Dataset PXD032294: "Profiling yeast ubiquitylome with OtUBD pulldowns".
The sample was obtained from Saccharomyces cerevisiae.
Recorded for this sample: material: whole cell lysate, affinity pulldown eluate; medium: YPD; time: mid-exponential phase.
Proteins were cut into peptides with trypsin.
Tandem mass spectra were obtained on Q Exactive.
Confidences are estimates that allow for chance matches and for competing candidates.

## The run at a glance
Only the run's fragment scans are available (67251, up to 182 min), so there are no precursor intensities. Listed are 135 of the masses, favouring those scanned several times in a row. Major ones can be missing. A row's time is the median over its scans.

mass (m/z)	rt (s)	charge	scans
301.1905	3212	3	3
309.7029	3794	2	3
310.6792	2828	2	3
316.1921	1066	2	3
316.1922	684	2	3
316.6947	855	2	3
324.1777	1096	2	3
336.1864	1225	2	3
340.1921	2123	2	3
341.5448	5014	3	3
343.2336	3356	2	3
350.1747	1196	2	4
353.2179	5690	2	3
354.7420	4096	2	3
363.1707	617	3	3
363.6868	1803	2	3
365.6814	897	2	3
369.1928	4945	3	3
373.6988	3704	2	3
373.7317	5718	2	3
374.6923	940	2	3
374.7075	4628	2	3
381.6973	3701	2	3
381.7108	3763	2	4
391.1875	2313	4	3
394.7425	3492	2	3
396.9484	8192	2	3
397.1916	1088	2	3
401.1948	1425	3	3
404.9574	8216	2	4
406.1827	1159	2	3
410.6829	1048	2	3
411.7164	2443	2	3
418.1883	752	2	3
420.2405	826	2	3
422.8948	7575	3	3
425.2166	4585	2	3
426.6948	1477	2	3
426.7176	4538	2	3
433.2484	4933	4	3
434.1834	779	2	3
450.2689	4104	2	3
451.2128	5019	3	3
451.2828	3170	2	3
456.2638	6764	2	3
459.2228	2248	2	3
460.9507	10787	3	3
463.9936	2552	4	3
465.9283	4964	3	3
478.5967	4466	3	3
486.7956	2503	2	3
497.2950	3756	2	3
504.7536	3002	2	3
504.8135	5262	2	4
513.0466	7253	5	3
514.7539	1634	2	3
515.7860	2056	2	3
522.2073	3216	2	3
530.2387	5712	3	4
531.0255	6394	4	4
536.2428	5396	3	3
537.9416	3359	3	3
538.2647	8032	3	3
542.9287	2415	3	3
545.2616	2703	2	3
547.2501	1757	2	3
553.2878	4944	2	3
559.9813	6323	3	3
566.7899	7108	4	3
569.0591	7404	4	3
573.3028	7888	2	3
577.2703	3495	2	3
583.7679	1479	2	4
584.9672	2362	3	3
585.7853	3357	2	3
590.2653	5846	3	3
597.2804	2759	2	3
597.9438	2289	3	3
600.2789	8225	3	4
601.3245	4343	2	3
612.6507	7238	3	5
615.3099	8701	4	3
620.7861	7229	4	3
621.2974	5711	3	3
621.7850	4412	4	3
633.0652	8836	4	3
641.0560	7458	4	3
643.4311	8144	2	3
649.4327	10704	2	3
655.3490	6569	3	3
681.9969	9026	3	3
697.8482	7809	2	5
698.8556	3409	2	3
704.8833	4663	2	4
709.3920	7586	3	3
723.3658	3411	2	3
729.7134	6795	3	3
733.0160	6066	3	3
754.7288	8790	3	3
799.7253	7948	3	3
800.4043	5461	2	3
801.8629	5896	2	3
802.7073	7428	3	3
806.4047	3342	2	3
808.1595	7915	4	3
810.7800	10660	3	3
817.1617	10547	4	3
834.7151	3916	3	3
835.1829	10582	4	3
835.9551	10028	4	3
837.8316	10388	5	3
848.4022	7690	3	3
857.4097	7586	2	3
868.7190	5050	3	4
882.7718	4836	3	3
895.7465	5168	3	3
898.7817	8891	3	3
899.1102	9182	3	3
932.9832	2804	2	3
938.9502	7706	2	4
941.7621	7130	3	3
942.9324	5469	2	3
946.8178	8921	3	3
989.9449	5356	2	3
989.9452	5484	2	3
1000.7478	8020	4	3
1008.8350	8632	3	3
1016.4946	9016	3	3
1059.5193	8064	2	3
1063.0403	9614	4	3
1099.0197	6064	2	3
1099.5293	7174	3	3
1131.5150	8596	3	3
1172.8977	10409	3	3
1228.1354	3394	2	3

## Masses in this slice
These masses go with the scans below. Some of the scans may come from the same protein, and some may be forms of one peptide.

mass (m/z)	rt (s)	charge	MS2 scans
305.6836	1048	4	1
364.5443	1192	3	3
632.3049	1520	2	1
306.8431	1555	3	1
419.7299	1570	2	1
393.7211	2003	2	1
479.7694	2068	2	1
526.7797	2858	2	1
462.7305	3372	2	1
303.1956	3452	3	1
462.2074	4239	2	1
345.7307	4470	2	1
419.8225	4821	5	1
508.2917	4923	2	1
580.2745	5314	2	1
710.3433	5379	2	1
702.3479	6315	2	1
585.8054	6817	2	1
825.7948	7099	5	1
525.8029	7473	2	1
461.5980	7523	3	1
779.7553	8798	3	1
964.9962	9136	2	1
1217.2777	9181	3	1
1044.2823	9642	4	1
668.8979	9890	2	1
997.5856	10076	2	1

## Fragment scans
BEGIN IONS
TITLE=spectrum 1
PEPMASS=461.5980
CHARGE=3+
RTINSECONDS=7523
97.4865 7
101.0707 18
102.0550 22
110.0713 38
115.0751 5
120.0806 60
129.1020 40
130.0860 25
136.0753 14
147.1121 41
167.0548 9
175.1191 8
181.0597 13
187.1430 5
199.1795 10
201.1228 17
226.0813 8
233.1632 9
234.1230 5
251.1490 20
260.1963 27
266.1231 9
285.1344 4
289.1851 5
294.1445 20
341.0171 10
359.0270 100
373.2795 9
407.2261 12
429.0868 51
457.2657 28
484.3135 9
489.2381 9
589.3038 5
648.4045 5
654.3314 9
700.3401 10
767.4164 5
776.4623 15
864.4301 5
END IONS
Top hit: ENLLHQFQILK - very high
From: Urea amidolyase (DUR1,2, P32528)
What each peak is: 101.07 is Imm-Q, 102.06 is a1, 110.07 is Imm-H, 120.08 is Imm-F, 129.10 is y1-H2O, 130.09 is y1-NH3, 147.11 is y1, 187.14 is y3 2+, 226.08 is b2-H2O, 251.15 is internal LH, 260.20 is y2, 266.12 is internal HQ, 373.28 is y3, 457.27 is y7 2+, 484.31 is y4-NH3, 589.30 is b5-H2O, 648.40 is y5, 776.46 is y6, 864.43 is b7-H2O

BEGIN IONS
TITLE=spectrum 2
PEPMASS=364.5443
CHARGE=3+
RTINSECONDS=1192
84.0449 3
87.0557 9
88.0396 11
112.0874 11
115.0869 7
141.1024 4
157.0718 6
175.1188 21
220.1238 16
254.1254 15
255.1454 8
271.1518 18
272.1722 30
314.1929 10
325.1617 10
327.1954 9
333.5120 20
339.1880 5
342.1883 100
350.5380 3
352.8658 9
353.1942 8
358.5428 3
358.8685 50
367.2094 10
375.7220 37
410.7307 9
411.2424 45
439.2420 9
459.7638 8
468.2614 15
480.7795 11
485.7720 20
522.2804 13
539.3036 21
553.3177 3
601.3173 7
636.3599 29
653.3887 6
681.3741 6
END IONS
Top hit: NRAPPQRPR - very high
From: Small ribosomal subunit protein eS26A (RPS26A, P39938) (or a close relative)
What each peak is: 84.04 is Imm-Q-NH3, 87.06 is a1, 112.09 is Imm-R-NH3, 175.12 is y1, 220.12 is b4 2+, 254.13 is b2-NH3, 255.15 is y2-NH3, 271.15 is b2, 272.17 is y2, 314.19 is a3, 325.16 is b3-NH3, 327.20 is y5 2+, 342.19 is b3, 358.54 is precursor-H2O 3+, 358.87 is precursor-NH3 3+, 367.21 is y6-NH3 2+, 375.72 is y6 2+, 410.73 is b7 2+, 411.24 is y7 2+, 439.24 is b4, 480.78 is y8-NH3 2+, 539.30 is y4-NH3, 636.36 is y5-NH3, 653.39 is y5

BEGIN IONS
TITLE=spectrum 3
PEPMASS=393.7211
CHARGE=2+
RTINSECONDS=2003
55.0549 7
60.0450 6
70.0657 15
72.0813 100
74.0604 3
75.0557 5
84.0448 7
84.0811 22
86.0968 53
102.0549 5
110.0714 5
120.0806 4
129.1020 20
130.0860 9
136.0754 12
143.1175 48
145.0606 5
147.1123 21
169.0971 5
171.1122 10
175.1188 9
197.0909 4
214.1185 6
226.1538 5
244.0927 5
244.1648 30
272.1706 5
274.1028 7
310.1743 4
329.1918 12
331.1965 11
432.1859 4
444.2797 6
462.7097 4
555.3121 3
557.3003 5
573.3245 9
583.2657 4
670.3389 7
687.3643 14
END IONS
Top hit: VNELSPK - very high
From: Urea amidolyase (DUR1,2, P32528)
What each peak is: 60.05 is Imm-S, 70.07 is Imm-P, 72.08 is Imm-V, 84.04 is Imm-E-H2O, 84.08 is Imm-K-NH3, 86.10 is Imm-L/I, 102.05 is Imm-E, 129.10 is y1-H2O, 130.09 is y1-NH3, 147.11 is y1, 197.09 is b2-NH3, 214.12 is b2, 226.15 is y2-H2O, 244.09 is internal NE, 244.16 is y2, 331.20 is y3, 444.28 is y4, 555.31 is y5-H2O, 573.32 is y5, 670.34 is y6-NH3, 687.36 is y6

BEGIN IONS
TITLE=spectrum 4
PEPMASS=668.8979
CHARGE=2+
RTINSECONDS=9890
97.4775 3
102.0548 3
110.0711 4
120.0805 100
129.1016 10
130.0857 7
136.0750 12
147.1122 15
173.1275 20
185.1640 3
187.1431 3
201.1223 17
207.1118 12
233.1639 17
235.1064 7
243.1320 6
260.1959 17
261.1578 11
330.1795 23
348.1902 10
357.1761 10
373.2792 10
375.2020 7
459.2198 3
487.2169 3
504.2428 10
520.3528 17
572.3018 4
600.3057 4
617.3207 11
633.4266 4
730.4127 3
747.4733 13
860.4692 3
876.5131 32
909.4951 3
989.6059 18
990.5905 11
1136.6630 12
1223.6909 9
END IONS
Top hit: LSFLENIFILK - very high
From: Cell division control protein 4 (CDC4, P07834)
What each peak is: 102.05 is Imm-E, 120.08 is Imm-F, 129.10 is y1-H2O, 130.09 is y1-NH3, 147.11 is y1, 173.13 is a2, 201.12 is b2, 207.11 is internal SF-CO, 233.16 is internal FL-CO, 235.11 is internal SF, 243.13 is internal LE, 260.20 is y2, 261.16 is internal FL, 330.18 is b3-H2O, 348.19 is b3, 357.18 is internal LEN, 373.28 is y3, 375.20 is internal NIF, 504.24 is internal FLEN, 520.35 is y4, 572.30 is b5-H2O, 633.43 is y5, 747.47 is y6, 876.51 is y7, 989.61 is y8, 1136.66 is y9, 1223.69 is y10

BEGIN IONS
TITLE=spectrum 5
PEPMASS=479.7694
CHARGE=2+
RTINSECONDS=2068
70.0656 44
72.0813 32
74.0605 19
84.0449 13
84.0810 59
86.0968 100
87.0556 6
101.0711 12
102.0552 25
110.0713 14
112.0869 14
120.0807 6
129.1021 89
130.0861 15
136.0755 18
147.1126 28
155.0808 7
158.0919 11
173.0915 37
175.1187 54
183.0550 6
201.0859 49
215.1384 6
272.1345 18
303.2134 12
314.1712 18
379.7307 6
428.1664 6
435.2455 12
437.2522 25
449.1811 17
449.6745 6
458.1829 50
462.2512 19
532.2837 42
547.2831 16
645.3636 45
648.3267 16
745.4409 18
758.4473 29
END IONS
Top hit: AELLNDRK - very high
From: DNA-directed RNA polymerase II subunit RPB11 (RPB11, P38902)
What each peak is: 84.04 is Imm-E-H2O, 84.08 is Imm-K-NH3, 86.10 is Imm-L/I, 87.06 is Imm-N, 102.06 is Imm-E, 112.09 is Imm-R-NH3, 129.10 is y1-H2O, 130.09 is y1-NH3, 147.11 is y1, 173.09 is a2, 201.09 is b2, 303.21 is y2, 314.17 is b3, 379.73 is y6 2+, 435.25 is y7-H2O 2+, 532.28 is y4, 645.36 is y5, 758.45 is y6

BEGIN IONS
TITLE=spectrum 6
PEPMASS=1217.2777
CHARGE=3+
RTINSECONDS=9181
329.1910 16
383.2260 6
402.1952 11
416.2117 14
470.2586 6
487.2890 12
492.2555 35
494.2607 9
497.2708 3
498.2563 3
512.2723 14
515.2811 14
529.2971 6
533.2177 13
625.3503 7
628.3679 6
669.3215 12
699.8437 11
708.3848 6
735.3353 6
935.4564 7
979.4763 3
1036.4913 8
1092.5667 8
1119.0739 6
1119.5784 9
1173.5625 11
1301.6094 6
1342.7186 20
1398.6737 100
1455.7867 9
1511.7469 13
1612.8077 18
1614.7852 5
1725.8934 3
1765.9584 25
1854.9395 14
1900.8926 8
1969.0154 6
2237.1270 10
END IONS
Top hit: VSTNILNSYQYEPTAIEITLPGAHTSIQDYPGR as its M+1 isotope - high
From: Urea amidolyase (DUR1,2, P32528)
What each peak is: 329.19 is y3, 383.23 is internal PTAI, 402.20 is b4, 416.21 is y7-NH3 2+, 487.29 is a5, 492.26 is y4, 497.27 is b5-H2O, 498.26 is b5-NH3, 512.27 is internal PTAIE, 515.28 is b5, 625.35 is internal PTAIEI, 628.37 is b6, 699.84 is y13 2+, 735.34 is y6, 935.46 is y8, 1036.49 is y9, 1119.07 is y21 2+, 1119.58 is y21 2+ isotope, 1173.56 is y10, 1301.61 is y12, 1398.67 is y13, 1511.75 is y14, 1612.81 is y15, 1725.89 is y16, 1854.94 is y17, 2237.13 is y21

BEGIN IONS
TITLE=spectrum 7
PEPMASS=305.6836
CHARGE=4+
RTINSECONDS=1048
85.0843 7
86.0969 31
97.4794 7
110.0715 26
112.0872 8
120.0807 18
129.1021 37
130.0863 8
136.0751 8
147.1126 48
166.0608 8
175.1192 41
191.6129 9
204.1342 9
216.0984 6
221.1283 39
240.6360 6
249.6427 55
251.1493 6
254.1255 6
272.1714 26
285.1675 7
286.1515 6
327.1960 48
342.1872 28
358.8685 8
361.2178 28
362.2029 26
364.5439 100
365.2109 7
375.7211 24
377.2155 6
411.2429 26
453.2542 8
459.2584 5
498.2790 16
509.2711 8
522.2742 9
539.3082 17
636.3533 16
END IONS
Relative to scan 2, this peptide measures about 128.09 Da heavier. Recurring here: that scan's y1, y2, y5 2+, y6 2+ and y7 2+.
Top hit: KNRAPPQRPR - very high
From: Small ribosomal subunit protein eS26A (RPS26A, P39938) (or a close relative)
What each peak is: 112.09 is Imm-R-NH3, 175.12 is y1, 191.61 is b3-NH3 2+, 272.17 is y2, 327.20 is y5 2+, 342.19 is internal NRA, 364.54 is y9 3+, 375.72 is y6 2+, 411.24 is y7 2+, 453.25 is b4-NH3, 539.31 is y4-NH3, 636.35 is y5-NH3

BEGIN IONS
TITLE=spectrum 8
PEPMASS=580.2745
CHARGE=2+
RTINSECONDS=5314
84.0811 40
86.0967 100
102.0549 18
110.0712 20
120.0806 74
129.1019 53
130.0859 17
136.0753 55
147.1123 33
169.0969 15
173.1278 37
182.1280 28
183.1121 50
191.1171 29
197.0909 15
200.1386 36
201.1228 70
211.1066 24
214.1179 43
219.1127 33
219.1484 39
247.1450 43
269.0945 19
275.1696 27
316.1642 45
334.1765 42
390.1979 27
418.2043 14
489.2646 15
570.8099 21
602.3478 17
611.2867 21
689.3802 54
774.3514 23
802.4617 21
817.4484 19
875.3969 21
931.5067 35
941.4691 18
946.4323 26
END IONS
Top hit: VNATYLC(+45.99)TTK - high
From: Urea amidolyase (DUR1,2, P32528)
What each peak is: 84.08 is Imm-K-NH3, 86.10 is Imm-L/I, 129.10 is y1-H2O, 130.09 is y1-NH3, 136.08 is Imm-Y, 147.11 is y1, 197.09 is b2-NH3, 214.12 is b2, 611.29 is y5, 774.35 is y6, 875.40 is y7, 946.43 is y8

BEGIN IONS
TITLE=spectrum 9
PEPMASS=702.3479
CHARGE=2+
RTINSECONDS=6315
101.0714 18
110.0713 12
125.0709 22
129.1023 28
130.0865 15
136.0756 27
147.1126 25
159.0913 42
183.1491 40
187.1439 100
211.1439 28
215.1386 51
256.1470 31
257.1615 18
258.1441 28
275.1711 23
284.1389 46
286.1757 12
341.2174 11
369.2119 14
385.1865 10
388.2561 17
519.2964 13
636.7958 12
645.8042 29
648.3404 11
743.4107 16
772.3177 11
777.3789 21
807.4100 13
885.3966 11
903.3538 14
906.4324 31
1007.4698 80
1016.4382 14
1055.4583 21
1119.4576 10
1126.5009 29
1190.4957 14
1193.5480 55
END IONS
Top hit: LPWTEEEMIQK - very high
From: 2-dehydropantoate 2-reductase (PAN5, P38787)
What each peak is: 101.07 is Imm-Q, 129.10 is y1-H2O, 130.09 is y1-NH3, 147.11 is y1, 159.09 is Imm-W, 183.15 is a2, 211.14 is b2, 257.16 is y2-H2O, 258.14 is y2-NH3, 275.17 is y2, 284.14 is internal PW, 385.19 is internal PWT, 388.26 is y3, 519.30 is y4, 636.80 is y10-H2O 2+, 645.80 is y10 2+, 648.34 is y5, 772.32 is internal PWTEEE, 777.38 is y6, 885.40 is b7, 1007.47 is y8, 1016.44 is b8, 1193.55 is y9

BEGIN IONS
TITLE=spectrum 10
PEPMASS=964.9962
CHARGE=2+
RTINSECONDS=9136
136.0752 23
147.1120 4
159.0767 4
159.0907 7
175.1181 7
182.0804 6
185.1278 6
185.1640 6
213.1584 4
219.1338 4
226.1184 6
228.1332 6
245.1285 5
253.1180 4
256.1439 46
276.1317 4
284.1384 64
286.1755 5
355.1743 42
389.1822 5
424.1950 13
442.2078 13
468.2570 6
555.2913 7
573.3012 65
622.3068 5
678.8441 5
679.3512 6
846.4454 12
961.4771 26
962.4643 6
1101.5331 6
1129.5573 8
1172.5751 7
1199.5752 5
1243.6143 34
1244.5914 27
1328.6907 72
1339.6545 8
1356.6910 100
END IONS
Top hit: IATFQERDPANLPWASL - very high
From: Glyceraldehyde-3-phosphate dehydrogenase 2 (TDH2, P00358)
What each peak is: 159.08 is internal AS, 159.09 is Imm-W, 185.13 is b2, 219.13 is y2, 228.13 is internal NL, 256.14 is internal PW-CO, 276.13 is internal FQ, 284.14 is internal PW, 286.18 is b3, 355.17 is internal PWA, 442.21 is internal PWAS, 468.26 is internal LPWA, 555.29 is y5-H2O, 573.30 is y5, 622.31 is b11 2+, 678.84 is b12 2+, 679.35 is internal PANLPW, 846.45 is b7, 961.48 is b8, 1129.56 is b10, 1243.61 is b11, 1328.69 is a12, 1339.65 is b12-NH3, 1356.69 is b12

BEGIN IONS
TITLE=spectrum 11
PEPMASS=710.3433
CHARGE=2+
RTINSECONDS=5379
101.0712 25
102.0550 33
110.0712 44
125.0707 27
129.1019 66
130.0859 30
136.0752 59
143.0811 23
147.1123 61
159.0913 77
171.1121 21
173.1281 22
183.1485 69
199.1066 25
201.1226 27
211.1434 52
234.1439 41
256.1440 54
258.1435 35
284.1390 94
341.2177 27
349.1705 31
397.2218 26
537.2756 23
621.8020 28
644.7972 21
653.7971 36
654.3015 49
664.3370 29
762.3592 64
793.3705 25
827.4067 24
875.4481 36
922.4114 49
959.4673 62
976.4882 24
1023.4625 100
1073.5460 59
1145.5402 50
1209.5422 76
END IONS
Relative to scan 9, the neutral mass is about 15.99 Da heavier. Shared peaks include scan 9's b2 and y1. Moved by the same mass, divided by the ion's charge: that scan's y5 to 664.34, y6 to 793.37, y8 to 1023.46, y9 to 1209.54, y10 2+ to 653.80.
Top hit: LPWTEEEM(+15.99)IQK - very high
From: 2-dehydropantoate 2-reductase (PAN5, P38787)
What each peak is: 101.07 is Imm-Q, 102.06 is Imm-E, 129.10 is y1-H2O, 130.09 is y1-NH3, 147.11 is y1, 159.09 is Imm-W, 183.15 is a2, 211.14 is b2, 256.14 is internal PW-CO, 258.14 is y2-NH3, 284.14 is internal PW, 397.22 is b3, 621.80 is y10-CH4SO 2+, 644.80 is y10-H2O 2+, 653.80 is y10 2+, 654.30 is y10 2+ isotope, 664.34 is y5, 793.37 is y6, 922.41 is y7, 959.47 is y8-CH4SO, 1023.46 is y8, 1145.54 is y9-CH4SO, 1209.54 is y9

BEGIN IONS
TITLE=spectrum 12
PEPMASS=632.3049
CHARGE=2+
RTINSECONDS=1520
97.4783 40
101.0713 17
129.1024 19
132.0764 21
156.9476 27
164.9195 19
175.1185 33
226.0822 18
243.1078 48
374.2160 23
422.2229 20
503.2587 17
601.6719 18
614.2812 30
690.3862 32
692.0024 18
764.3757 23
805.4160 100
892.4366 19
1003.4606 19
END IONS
Top hit: NQQQNDLSSTK as its M+1 isotope - high
From: Stress response protein NST1 (NST1, P53935)
What each peak is: 101.07 is Imm-Q, 129.10 is y1-H2O, 226.08 is b2-NH3, 243.11 is b2, 422.22 is y4, 764.38 is y7, 892.44 is y8, 1003.46 is y9-NH3

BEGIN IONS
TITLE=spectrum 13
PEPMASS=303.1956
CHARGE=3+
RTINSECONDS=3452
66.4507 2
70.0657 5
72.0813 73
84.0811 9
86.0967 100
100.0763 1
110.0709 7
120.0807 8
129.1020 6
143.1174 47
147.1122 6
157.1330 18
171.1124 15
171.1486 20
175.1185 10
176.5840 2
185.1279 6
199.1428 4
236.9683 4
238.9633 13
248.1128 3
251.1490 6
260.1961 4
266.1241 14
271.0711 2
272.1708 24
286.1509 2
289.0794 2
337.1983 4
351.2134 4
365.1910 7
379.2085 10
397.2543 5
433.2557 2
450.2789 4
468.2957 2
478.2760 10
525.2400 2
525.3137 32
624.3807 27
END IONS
Top hit: LAVVGAHLK - very high
From: Urea amidolyase (DUR1,2, P32528)
What each peak is: 72.08 is Imm-V, 84.08 is Imm-K-NH3, 86.10 is Imm-L/I, 110.07 is Imm-H, 129.10 is y1-H2O, 143.12 is internal AV-CO, 147.11 is y1, 157.13 is a2, 171.11 is internal AV, 171.15 is internal VV-CO, 185.13 is b2, 199.14 is internal VV, 251.15 is internal HL, 260.20 is y2, 266.12 is internal GAH, 365.19 is internal VGAH, 379.21 is internal GAHL, 397.25 is y3, 450.28 is y4-H2O, 468.30 is y4, 525.31 is y5, 624.38 is y6

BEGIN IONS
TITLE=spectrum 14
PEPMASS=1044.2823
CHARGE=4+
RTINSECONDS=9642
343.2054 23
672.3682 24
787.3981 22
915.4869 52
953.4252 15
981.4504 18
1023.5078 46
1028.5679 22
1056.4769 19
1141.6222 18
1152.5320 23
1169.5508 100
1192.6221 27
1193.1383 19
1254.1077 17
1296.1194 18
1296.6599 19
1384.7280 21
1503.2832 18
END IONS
Top hit: no reliable match

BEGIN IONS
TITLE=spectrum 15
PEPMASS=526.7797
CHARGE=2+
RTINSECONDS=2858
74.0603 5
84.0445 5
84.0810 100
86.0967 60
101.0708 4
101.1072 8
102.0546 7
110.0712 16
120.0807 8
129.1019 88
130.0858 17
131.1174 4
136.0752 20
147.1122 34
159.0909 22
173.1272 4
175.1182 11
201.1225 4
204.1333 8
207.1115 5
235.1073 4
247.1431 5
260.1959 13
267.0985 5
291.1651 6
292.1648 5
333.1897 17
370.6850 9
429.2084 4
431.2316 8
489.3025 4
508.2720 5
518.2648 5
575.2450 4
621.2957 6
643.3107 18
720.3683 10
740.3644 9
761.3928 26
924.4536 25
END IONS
Top hit: KYGSANVWK - very high
From: Serine/threonine-protein phosphatase PP2A-1 catalytic subunit (PPH21, P23594) (or a close relative)
What each peak is: 84.08 is Imm-K-NH3, 101.11 is a1, 129.10 is y1-H2O, 130.09 is y1-NH3, 136.08 is Imm-Y, 147.11 is y1, 159.09 is Imm-W, 292.16 is b2, 333.19 is y2, 518.26 is precursor-NH3 2+, 621.30 is b6, 720.37 is b7, 761.39 is y7, 924.45 is y8

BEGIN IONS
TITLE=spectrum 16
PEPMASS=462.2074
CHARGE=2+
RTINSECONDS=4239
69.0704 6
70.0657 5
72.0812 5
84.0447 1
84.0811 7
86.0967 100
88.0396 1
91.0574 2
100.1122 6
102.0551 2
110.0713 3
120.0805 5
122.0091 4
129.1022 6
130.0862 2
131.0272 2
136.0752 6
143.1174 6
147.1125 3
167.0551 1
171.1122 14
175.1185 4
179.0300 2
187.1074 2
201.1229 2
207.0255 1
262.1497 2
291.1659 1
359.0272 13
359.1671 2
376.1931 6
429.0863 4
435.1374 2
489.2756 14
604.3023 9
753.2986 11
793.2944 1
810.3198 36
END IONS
Top hit: IGC(+45.99)DINSR - very high
From: 2-dehydropantoate 2-reductase (PAN5, P38787)
What each peak is: 86.10 is Imm-L/I, 88.04 is Imm-D, 143.12 is a2, 171.11 is b2, 175.12 is y1, 179.03 is internal GC(+45.99)-CO, 207.03 is internal GC(+45.99), 262.15 is y2, 359.17 is y3-NH3, 376.19 is y3, 435.14 is b4, 489.28 is y4, 604.30 is y5, 753.30 is y6, 793.29 is y7-NH3, 810.32 is y7

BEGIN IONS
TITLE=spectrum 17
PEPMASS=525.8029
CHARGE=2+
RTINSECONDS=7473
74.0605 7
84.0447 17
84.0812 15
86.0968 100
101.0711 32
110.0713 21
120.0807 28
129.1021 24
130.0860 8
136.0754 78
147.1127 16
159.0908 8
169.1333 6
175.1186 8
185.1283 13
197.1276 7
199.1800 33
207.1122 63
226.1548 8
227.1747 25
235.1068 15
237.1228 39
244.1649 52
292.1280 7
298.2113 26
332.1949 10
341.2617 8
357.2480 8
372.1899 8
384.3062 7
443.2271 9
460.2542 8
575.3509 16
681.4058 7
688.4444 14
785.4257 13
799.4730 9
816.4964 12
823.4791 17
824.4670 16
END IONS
Top hit: AYQLFALPK - very high
From: Urea amidolyase (DUR1,2, P32528)
What each peak is: 84.04 is Imm-Q-NH3, 84.08 is Imm-K-NH3, 86.10 is Imm-L/I, 101.07 is Imm-Q, 120.08 is Imm-F, 129.10 is y1-H2O, 130.09 is y1-NH3, 136.08 is Imm-Y, 147.11 is y1, 185.13 is internal AL, 207.11 is a2, 226.15 is y2-H2O, 235.11 is b2, 244.16 is y2, 292.13 is internal YQ, 332.19 is internal LFA, 357.25 is y3, 460.25 is internal QLFA, 575.35 is y5, 688.44 is y6, 799.47 is y7-NH3, 816.50 is y7

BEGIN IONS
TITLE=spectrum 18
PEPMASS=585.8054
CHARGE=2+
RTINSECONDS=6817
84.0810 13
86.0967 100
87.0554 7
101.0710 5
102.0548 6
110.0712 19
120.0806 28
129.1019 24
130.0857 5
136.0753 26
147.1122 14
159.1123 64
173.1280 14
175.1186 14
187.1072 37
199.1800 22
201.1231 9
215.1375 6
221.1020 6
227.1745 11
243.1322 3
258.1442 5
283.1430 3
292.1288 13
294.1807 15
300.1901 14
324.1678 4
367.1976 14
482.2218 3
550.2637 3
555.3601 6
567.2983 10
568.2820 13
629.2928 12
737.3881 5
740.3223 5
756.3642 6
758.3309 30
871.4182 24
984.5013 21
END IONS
Top hit: SVLIEFDGYK - very high
From: Urea amidolyase (DUR1,2, P32528)
What each peak is: 84.08 is Imm-K-NH3, 86.10 is Imm-L/I, 102.05 is Imm-E, 120.08 is Imm-F, 129.10 is y1-H2O, 130.09 is y1-NH3, 136.08 is Imm-Y, 147.11 is y1, 159.11 is a2, 187.11 is b2, 199.18 is internal LI-CO, 215.14 is internal IE-CO, 227.17 is internal LI, 243.13 is internal IE, 300.19 is b3, 367.20 is y3, 482.22 is y4, 629.29 is y5, 740.32 is y6-H2O, 758.33 is y6, 871.42 is y7, 984.50 is y8

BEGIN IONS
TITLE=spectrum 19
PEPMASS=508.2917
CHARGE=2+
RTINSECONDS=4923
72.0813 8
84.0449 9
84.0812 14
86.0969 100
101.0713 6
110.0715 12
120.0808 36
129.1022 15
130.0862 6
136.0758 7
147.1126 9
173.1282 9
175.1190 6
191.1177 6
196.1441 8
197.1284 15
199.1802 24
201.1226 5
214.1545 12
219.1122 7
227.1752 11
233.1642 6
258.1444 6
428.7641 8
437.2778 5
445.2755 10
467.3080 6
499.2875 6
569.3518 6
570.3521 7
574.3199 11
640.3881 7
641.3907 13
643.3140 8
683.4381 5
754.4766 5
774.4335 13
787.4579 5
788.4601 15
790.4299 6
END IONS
Top hit: QISLEGLQK - moderate
From: Endoplasmic reticulum transmembrane protein 1 (YET1, P35723), if the peptide is right
What each peak is: 84.04 is Imm-E-H2O, 84.08 is Imm-K-NH3, 86.10 is Imm-L/I, 101.07 is a1, 129.10 is y1-H2O, 130.09 is y1-NH3, 147.11 is y1, 214.15 is a2, 258.14 is y2-NH3, 445.28 is y4, 499.29 is precursor-H2O 2+, 574.32 is y5, 774.43 is y7

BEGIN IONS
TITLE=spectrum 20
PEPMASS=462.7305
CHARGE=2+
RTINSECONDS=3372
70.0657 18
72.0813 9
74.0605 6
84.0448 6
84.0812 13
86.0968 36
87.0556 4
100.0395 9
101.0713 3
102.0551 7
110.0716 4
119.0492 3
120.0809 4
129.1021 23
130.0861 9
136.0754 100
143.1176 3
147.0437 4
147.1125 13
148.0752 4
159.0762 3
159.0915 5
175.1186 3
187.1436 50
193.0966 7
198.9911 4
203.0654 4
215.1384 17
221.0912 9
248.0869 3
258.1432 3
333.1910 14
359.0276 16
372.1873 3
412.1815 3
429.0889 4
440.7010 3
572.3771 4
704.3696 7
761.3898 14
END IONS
Compared with scan 15, this peptide measures about 128.10 Da lighter. Shared peaks include that scan's y1, y2 and y7.
Top hit: YGSANVWK - very high
From: Serine/threonine-protein phosphatase PP2A-1 catalytic subunit (PPH21, P23594) (or a close relative)
What each peak is: 72.08 is Imm-V, 84.08 is Imm-K-NH3, 87.06 is Imm-N, 129.10 is y1-H2O, 130.09 is y1-NH3, 136.08 is Imm-Y, 147.11 is y1, 159.08 is internal SA, 159.09 is Imm-W, 193.10 is a2, 221.09 is b2, 333.19 is y2, 372.19 is internal SANV, 704.37 is y6, 761.39 is y7

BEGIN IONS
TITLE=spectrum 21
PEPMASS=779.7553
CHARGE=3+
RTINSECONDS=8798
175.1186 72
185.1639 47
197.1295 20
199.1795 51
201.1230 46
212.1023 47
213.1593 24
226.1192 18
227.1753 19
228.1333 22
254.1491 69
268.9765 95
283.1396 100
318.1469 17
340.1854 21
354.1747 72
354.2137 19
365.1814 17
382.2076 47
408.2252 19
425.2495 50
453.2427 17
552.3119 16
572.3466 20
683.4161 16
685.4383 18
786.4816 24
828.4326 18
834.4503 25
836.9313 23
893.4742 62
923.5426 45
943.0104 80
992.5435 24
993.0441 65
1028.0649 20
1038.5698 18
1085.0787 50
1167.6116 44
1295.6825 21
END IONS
Top hit: APNAVVITFEKEDHTLGNLIR - very high
From: DNA-directed RNA polymerase II subunit RPB11 (RPB11, P38902)
What each peak is: 175.12 is y1, 185.16 is internal VI-CO, 199.18 is internal LI-CO, 212.10 is internal PN, 213.16 is internal VI, 227.18 is internal LI, 228.13 is internal NL, 283.14 is b3, 354.17 is b4, 382.21 is internal PNAV, 425.25 is a5, 453.24 is b5, 552.31 is b6, 572.35 is y5, 685.44 is y6, 786.48 is y7, 828.43 is y14-NH3 2+, 836.93 is y14 2+, 893.47 is y15 2+, 923.54 is y8, 943.01 is y16 2+, 992.54 is y17 2+, 1028.06 is y18 2+, 1038.57 is y9, 1085.08 is y19 2+, 1167.61 is y10, 1295.68 is y11

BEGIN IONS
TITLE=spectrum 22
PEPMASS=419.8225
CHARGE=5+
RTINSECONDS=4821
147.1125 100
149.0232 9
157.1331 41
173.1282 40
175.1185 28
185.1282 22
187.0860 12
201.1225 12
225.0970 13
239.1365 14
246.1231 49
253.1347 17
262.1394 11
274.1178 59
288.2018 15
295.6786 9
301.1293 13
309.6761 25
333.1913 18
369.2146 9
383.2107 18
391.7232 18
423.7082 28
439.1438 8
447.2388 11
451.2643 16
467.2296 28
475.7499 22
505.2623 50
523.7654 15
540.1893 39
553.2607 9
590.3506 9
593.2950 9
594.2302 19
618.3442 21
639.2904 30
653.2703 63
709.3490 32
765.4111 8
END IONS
Top hit: NRPHLFQGVISHGVYQDK - very high
From: 2-dehydropantoate 2-reductase (PAN5, P38787)
What each peak is: 147.11 is y1, 173.13 is internal IS-CO, 201.12 is internal IS, 225.10 is internal SH, 253.13 is b4 2+, 262.14 is y2, 309.68 is b5 2+, 383.21 is b6 2+, 423.71 is y7 2+, 447.24 is b7 2+, 475.75 is b8 2+, 505.26 is b4, 523.77 is y9 2+, 553.26 is y4, 590.35 is a5, 593.30 is y11-NH3 2+, 618.34 is b5, 709.35 is y6, 765.41 is b6

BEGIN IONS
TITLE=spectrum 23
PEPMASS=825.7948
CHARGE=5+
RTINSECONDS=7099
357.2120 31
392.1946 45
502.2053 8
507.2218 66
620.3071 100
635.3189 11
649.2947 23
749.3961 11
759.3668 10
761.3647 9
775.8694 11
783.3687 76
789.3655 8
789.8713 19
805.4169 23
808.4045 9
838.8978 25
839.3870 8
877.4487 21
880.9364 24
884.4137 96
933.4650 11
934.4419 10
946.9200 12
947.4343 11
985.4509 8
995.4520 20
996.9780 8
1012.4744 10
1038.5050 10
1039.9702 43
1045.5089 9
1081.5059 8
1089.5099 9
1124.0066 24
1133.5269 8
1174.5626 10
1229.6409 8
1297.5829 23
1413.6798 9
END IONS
Top hit: SVAVYSDPDKYSQHVTDADVSVPLHGTTAAQTYLDMNK as its M+1 isotope - high
From: Urea amidolyase (DUR1,2, P32528)
What each peak is: 357.21 is b4, 392.19 is y3, 507.22 is y4, 620.31 is y5, 775.87 is y14 2+, 783.37 is y6, 789.37 is b14 2+, 789.87 is b14 2+ isotope, 838.90 is b15 2+, 880.94 is y16 2+, 884.41 is y7, 946.92 is b17 2+, 995.45 is y8-NH3, 1012.47 is y8, 1039.97 is b19 2+, 1089.51 is b20 2+, 1124.01 is b21-H2O 2+, 1413.68 is y13

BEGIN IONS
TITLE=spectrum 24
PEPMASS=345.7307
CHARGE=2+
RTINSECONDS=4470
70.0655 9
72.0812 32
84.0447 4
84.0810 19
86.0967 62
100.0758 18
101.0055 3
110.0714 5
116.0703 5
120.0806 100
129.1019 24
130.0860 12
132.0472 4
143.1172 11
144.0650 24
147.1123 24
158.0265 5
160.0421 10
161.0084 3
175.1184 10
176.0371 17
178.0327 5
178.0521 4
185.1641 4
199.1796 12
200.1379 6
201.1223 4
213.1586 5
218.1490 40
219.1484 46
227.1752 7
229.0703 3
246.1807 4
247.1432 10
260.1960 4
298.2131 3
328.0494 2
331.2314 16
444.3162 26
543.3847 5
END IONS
Top hit: none found

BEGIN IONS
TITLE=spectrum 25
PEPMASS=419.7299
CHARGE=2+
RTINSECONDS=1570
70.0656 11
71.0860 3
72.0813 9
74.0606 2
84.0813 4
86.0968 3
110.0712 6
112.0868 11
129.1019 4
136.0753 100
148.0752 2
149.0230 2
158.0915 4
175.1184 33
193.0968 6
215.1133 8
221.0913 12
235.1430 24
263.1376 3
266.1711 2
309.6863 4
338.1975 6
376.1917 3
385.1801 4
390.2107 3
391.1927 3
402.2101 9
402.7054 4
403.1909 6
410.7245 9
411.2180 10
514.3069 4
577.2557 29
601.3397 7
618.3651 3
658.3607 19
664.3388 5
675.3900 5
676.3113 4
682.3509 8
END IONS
Top hit: YGSSLRR - high
From: Large ribosomal subunit protein eL43A (RPL43A, P0CX25)
What each peak is: 86.10 is Imm-L/I, 112.09 is Imm-R-NH3, 136.08 is Imm-Y, 158.09 is y1-NH3, 175.12 is y1, 193.10 is a2, 221.09 is b2, 266.17 is y4 2+, 309.69 is y5 2+, 338.20 is y6 2+, 410.72 is precursor-H2O 2+, 411.22 is precursor-NH3 2+, 514.31 is y4-NH3, 601.34 is y5-NH3, 618.37 is y5, 658.36 is y6-NH3, 664.34 is b6, 675.39 is y6

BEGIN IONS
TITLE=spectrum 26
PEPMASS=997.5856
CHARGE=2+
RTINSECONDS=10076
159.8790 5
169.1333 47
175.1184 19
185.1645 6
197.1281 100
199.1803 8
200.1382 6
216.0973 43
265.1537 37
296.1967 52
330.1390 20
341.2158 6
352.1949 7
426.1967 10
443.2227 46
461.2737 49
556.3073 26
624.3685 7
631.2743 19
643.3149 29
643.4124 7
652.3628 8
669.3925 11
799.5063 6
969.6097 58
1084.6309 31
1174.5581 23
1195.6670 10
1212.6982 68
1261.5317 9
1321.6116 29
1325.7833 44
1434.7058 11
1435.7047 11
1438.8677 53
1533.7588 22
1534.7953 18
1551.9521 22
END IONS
Top hit: NTNLILIQN(+0.98)GLGVLELLR - very high
From: 2-dehydropantoate 2-reductase (PAN5, P38787)
What each peak is: 175.12 is y1, 216.10 is b2, 330.14 is b3, 341.22 is internal NLI, 426.20 is b4-NH3, 443.22 is b4, 556.31 is b5, 643.41 is y5, 652.36 is b6-NH3, 669.39 is b6, 799.51 is y7, 969.61 is y9, 1084.63 is y10, 1195.67 is b11, 1212.70 is y11, 1325.78 is y12, 1438.87 is y13, 1551.95 is y14

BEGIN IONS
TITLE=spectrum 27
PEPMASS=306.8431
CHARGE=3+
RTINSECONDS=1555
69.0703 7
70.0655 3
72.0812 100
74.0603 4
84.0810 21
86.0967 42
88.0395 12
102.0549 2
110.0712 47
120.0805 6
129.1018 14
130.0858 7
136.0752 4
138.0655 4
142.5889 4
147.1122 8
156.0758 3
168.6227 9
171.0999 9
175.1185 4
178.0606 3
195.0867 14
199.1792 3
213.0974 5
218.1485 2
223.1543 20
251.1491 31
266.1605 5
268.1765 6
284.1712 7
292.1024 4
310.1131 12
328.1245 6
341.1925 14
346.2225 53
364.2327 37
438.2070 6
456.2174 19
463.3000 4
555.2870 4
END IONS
Top hit: HIIVDGHK - very high
From: Glyceraldehyde-3-phosphate dehydrogenase 2 (TDH2, P00358)
What each peak is: 72.08 is Imm-V, 74.06 is y1 2+, 84.08 is Imm-K-NH3, 86.10 is Imm-L/I, 88.04 is Imm-D, 110.07 is Imm-H, 129.10 is y1-H2O, 130.09 is y1-NH3, 142.59 is y2 2+, 147.11 is y1, 171.10 is y3 2+, 195.09 is internal GH, 223.15 is a2, 251.15 is b2, 266.16 is y2-H2O, 284.17 is y2, 310.11 is internal DGH, 341.19 is y3, 346.22 is b3-H2O, 364.23 is b3, 438.21 is y4-H2O, 456.22 is y4, 463.30 is b4, 555.29 is y5

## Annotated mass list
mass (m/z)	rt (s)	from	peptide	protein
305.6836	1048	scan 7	KNRAPPQRPR	RPS26A (or a close relative)
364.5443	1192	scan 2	NRAPPQRPR	RPS26A (or a close relative)
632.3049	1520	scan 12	NQQQNDLSSTK as its M+1 isotope	NST1
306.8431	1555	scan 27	HIIVDGHK	TDH2
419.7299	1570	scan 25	YGSSLRR	RPL43A
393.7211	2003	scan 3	VNELSPK	DUR1,2
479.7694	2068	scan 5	AELLNDRK	RPB11
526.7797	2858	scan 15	KYGSANVWK	PPH21 (or a close relative)
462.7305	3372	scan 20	YGSANVWK	PPH21 (or a close relative)
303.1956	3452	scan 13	LAVVGAHLK	DUR1,2
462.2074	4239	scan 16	IGC(+45.99)DINSR	PAN5
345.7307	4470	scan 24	unassigned	-
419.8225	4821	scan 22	NRPHLFQGVISHGVYQDK	PAN5
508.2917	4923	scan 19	QISLEGLQK (uncertain)	YET1, if the peptide is right
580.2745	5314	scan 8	VNATYLC(+45.99)TTK	DUR1,2
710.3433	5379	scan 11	LPWTEEEM(+15.99)IQK	PAN5
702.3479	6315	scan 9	LPWTEEEMIQK	PAN5
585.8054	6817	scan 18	SVLIEFDGYK	DUR1,2
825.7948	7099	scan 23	SVAVYSDPDKYSQHVTDADVSVPLHGTTAAQTYLDMNK as its M+1 isotope	DUR1,2
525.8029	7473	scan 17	AYQLFALPK	DUR1,2
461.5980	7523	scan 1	ENLLHQFQILK	DUR1,2
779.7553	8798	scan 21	APNAVVITFEKEDHTLGNLIR	RPB11
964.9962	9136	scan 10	IATFQERDPANLPWASL	TDH2
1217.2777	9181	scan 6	VSTNILNSYQYEPTAIEITLPGAHTSIQDYPGR as its M+1 isotope	DUR1,2
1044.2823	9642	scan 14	unassigned	-
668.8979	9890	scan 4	LSFLENIFILK	CDC4
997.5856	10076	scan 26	NTNLILIQN(+0.98)GLGVLELLR	PAN5

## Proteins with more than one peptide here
- Scans 1, 3, 6, 8, 13, 17, 18 and 23: 8 peptides of Urea amidolyase (DUR1,2, P32528). These scans cover residues 59-69, 495-503, 514-523, 527-535, 659-696, 1065-1097, 1429-1435 and 1487-1496 of its 1835 residues.
- Scans 2 and 7: 2 peptides of Small ribosomal subunit protein eS26A (RPS26A, P39938). These scans cover residues 93-102 of its 119 residues. Each could also come from a close relative.
- Scans 5 and 21: 2 peptides of DNA-directed RNA polymerase II subunit RPB11 (RPB11, P38902). These scans cover residues 27-55 of its 120 residues.
- Scans 9, 11, 16, 22 and 26: 4 peptides of 2-dehydropantoate 2-reductase (PAN5, P38787). These scans cover residues 111-128, 137-154, 171-181 and 305-312 of its 379 residues.
- Scans 10 and 27: 2 peptides of Glyceraldehyde-3-phosphate dehydrogenase 2 (TDH2, P00358). These scans cover residues 64-88 of its 332 residues.
- Scans 15 and 20: 2 peptides of Serine/threonine-protein phosphatase PP2A-1 catalytic subunit (PPH21, P23594). These scans cover residues 196-204 of its 369 residues. Each could also come from a close relative.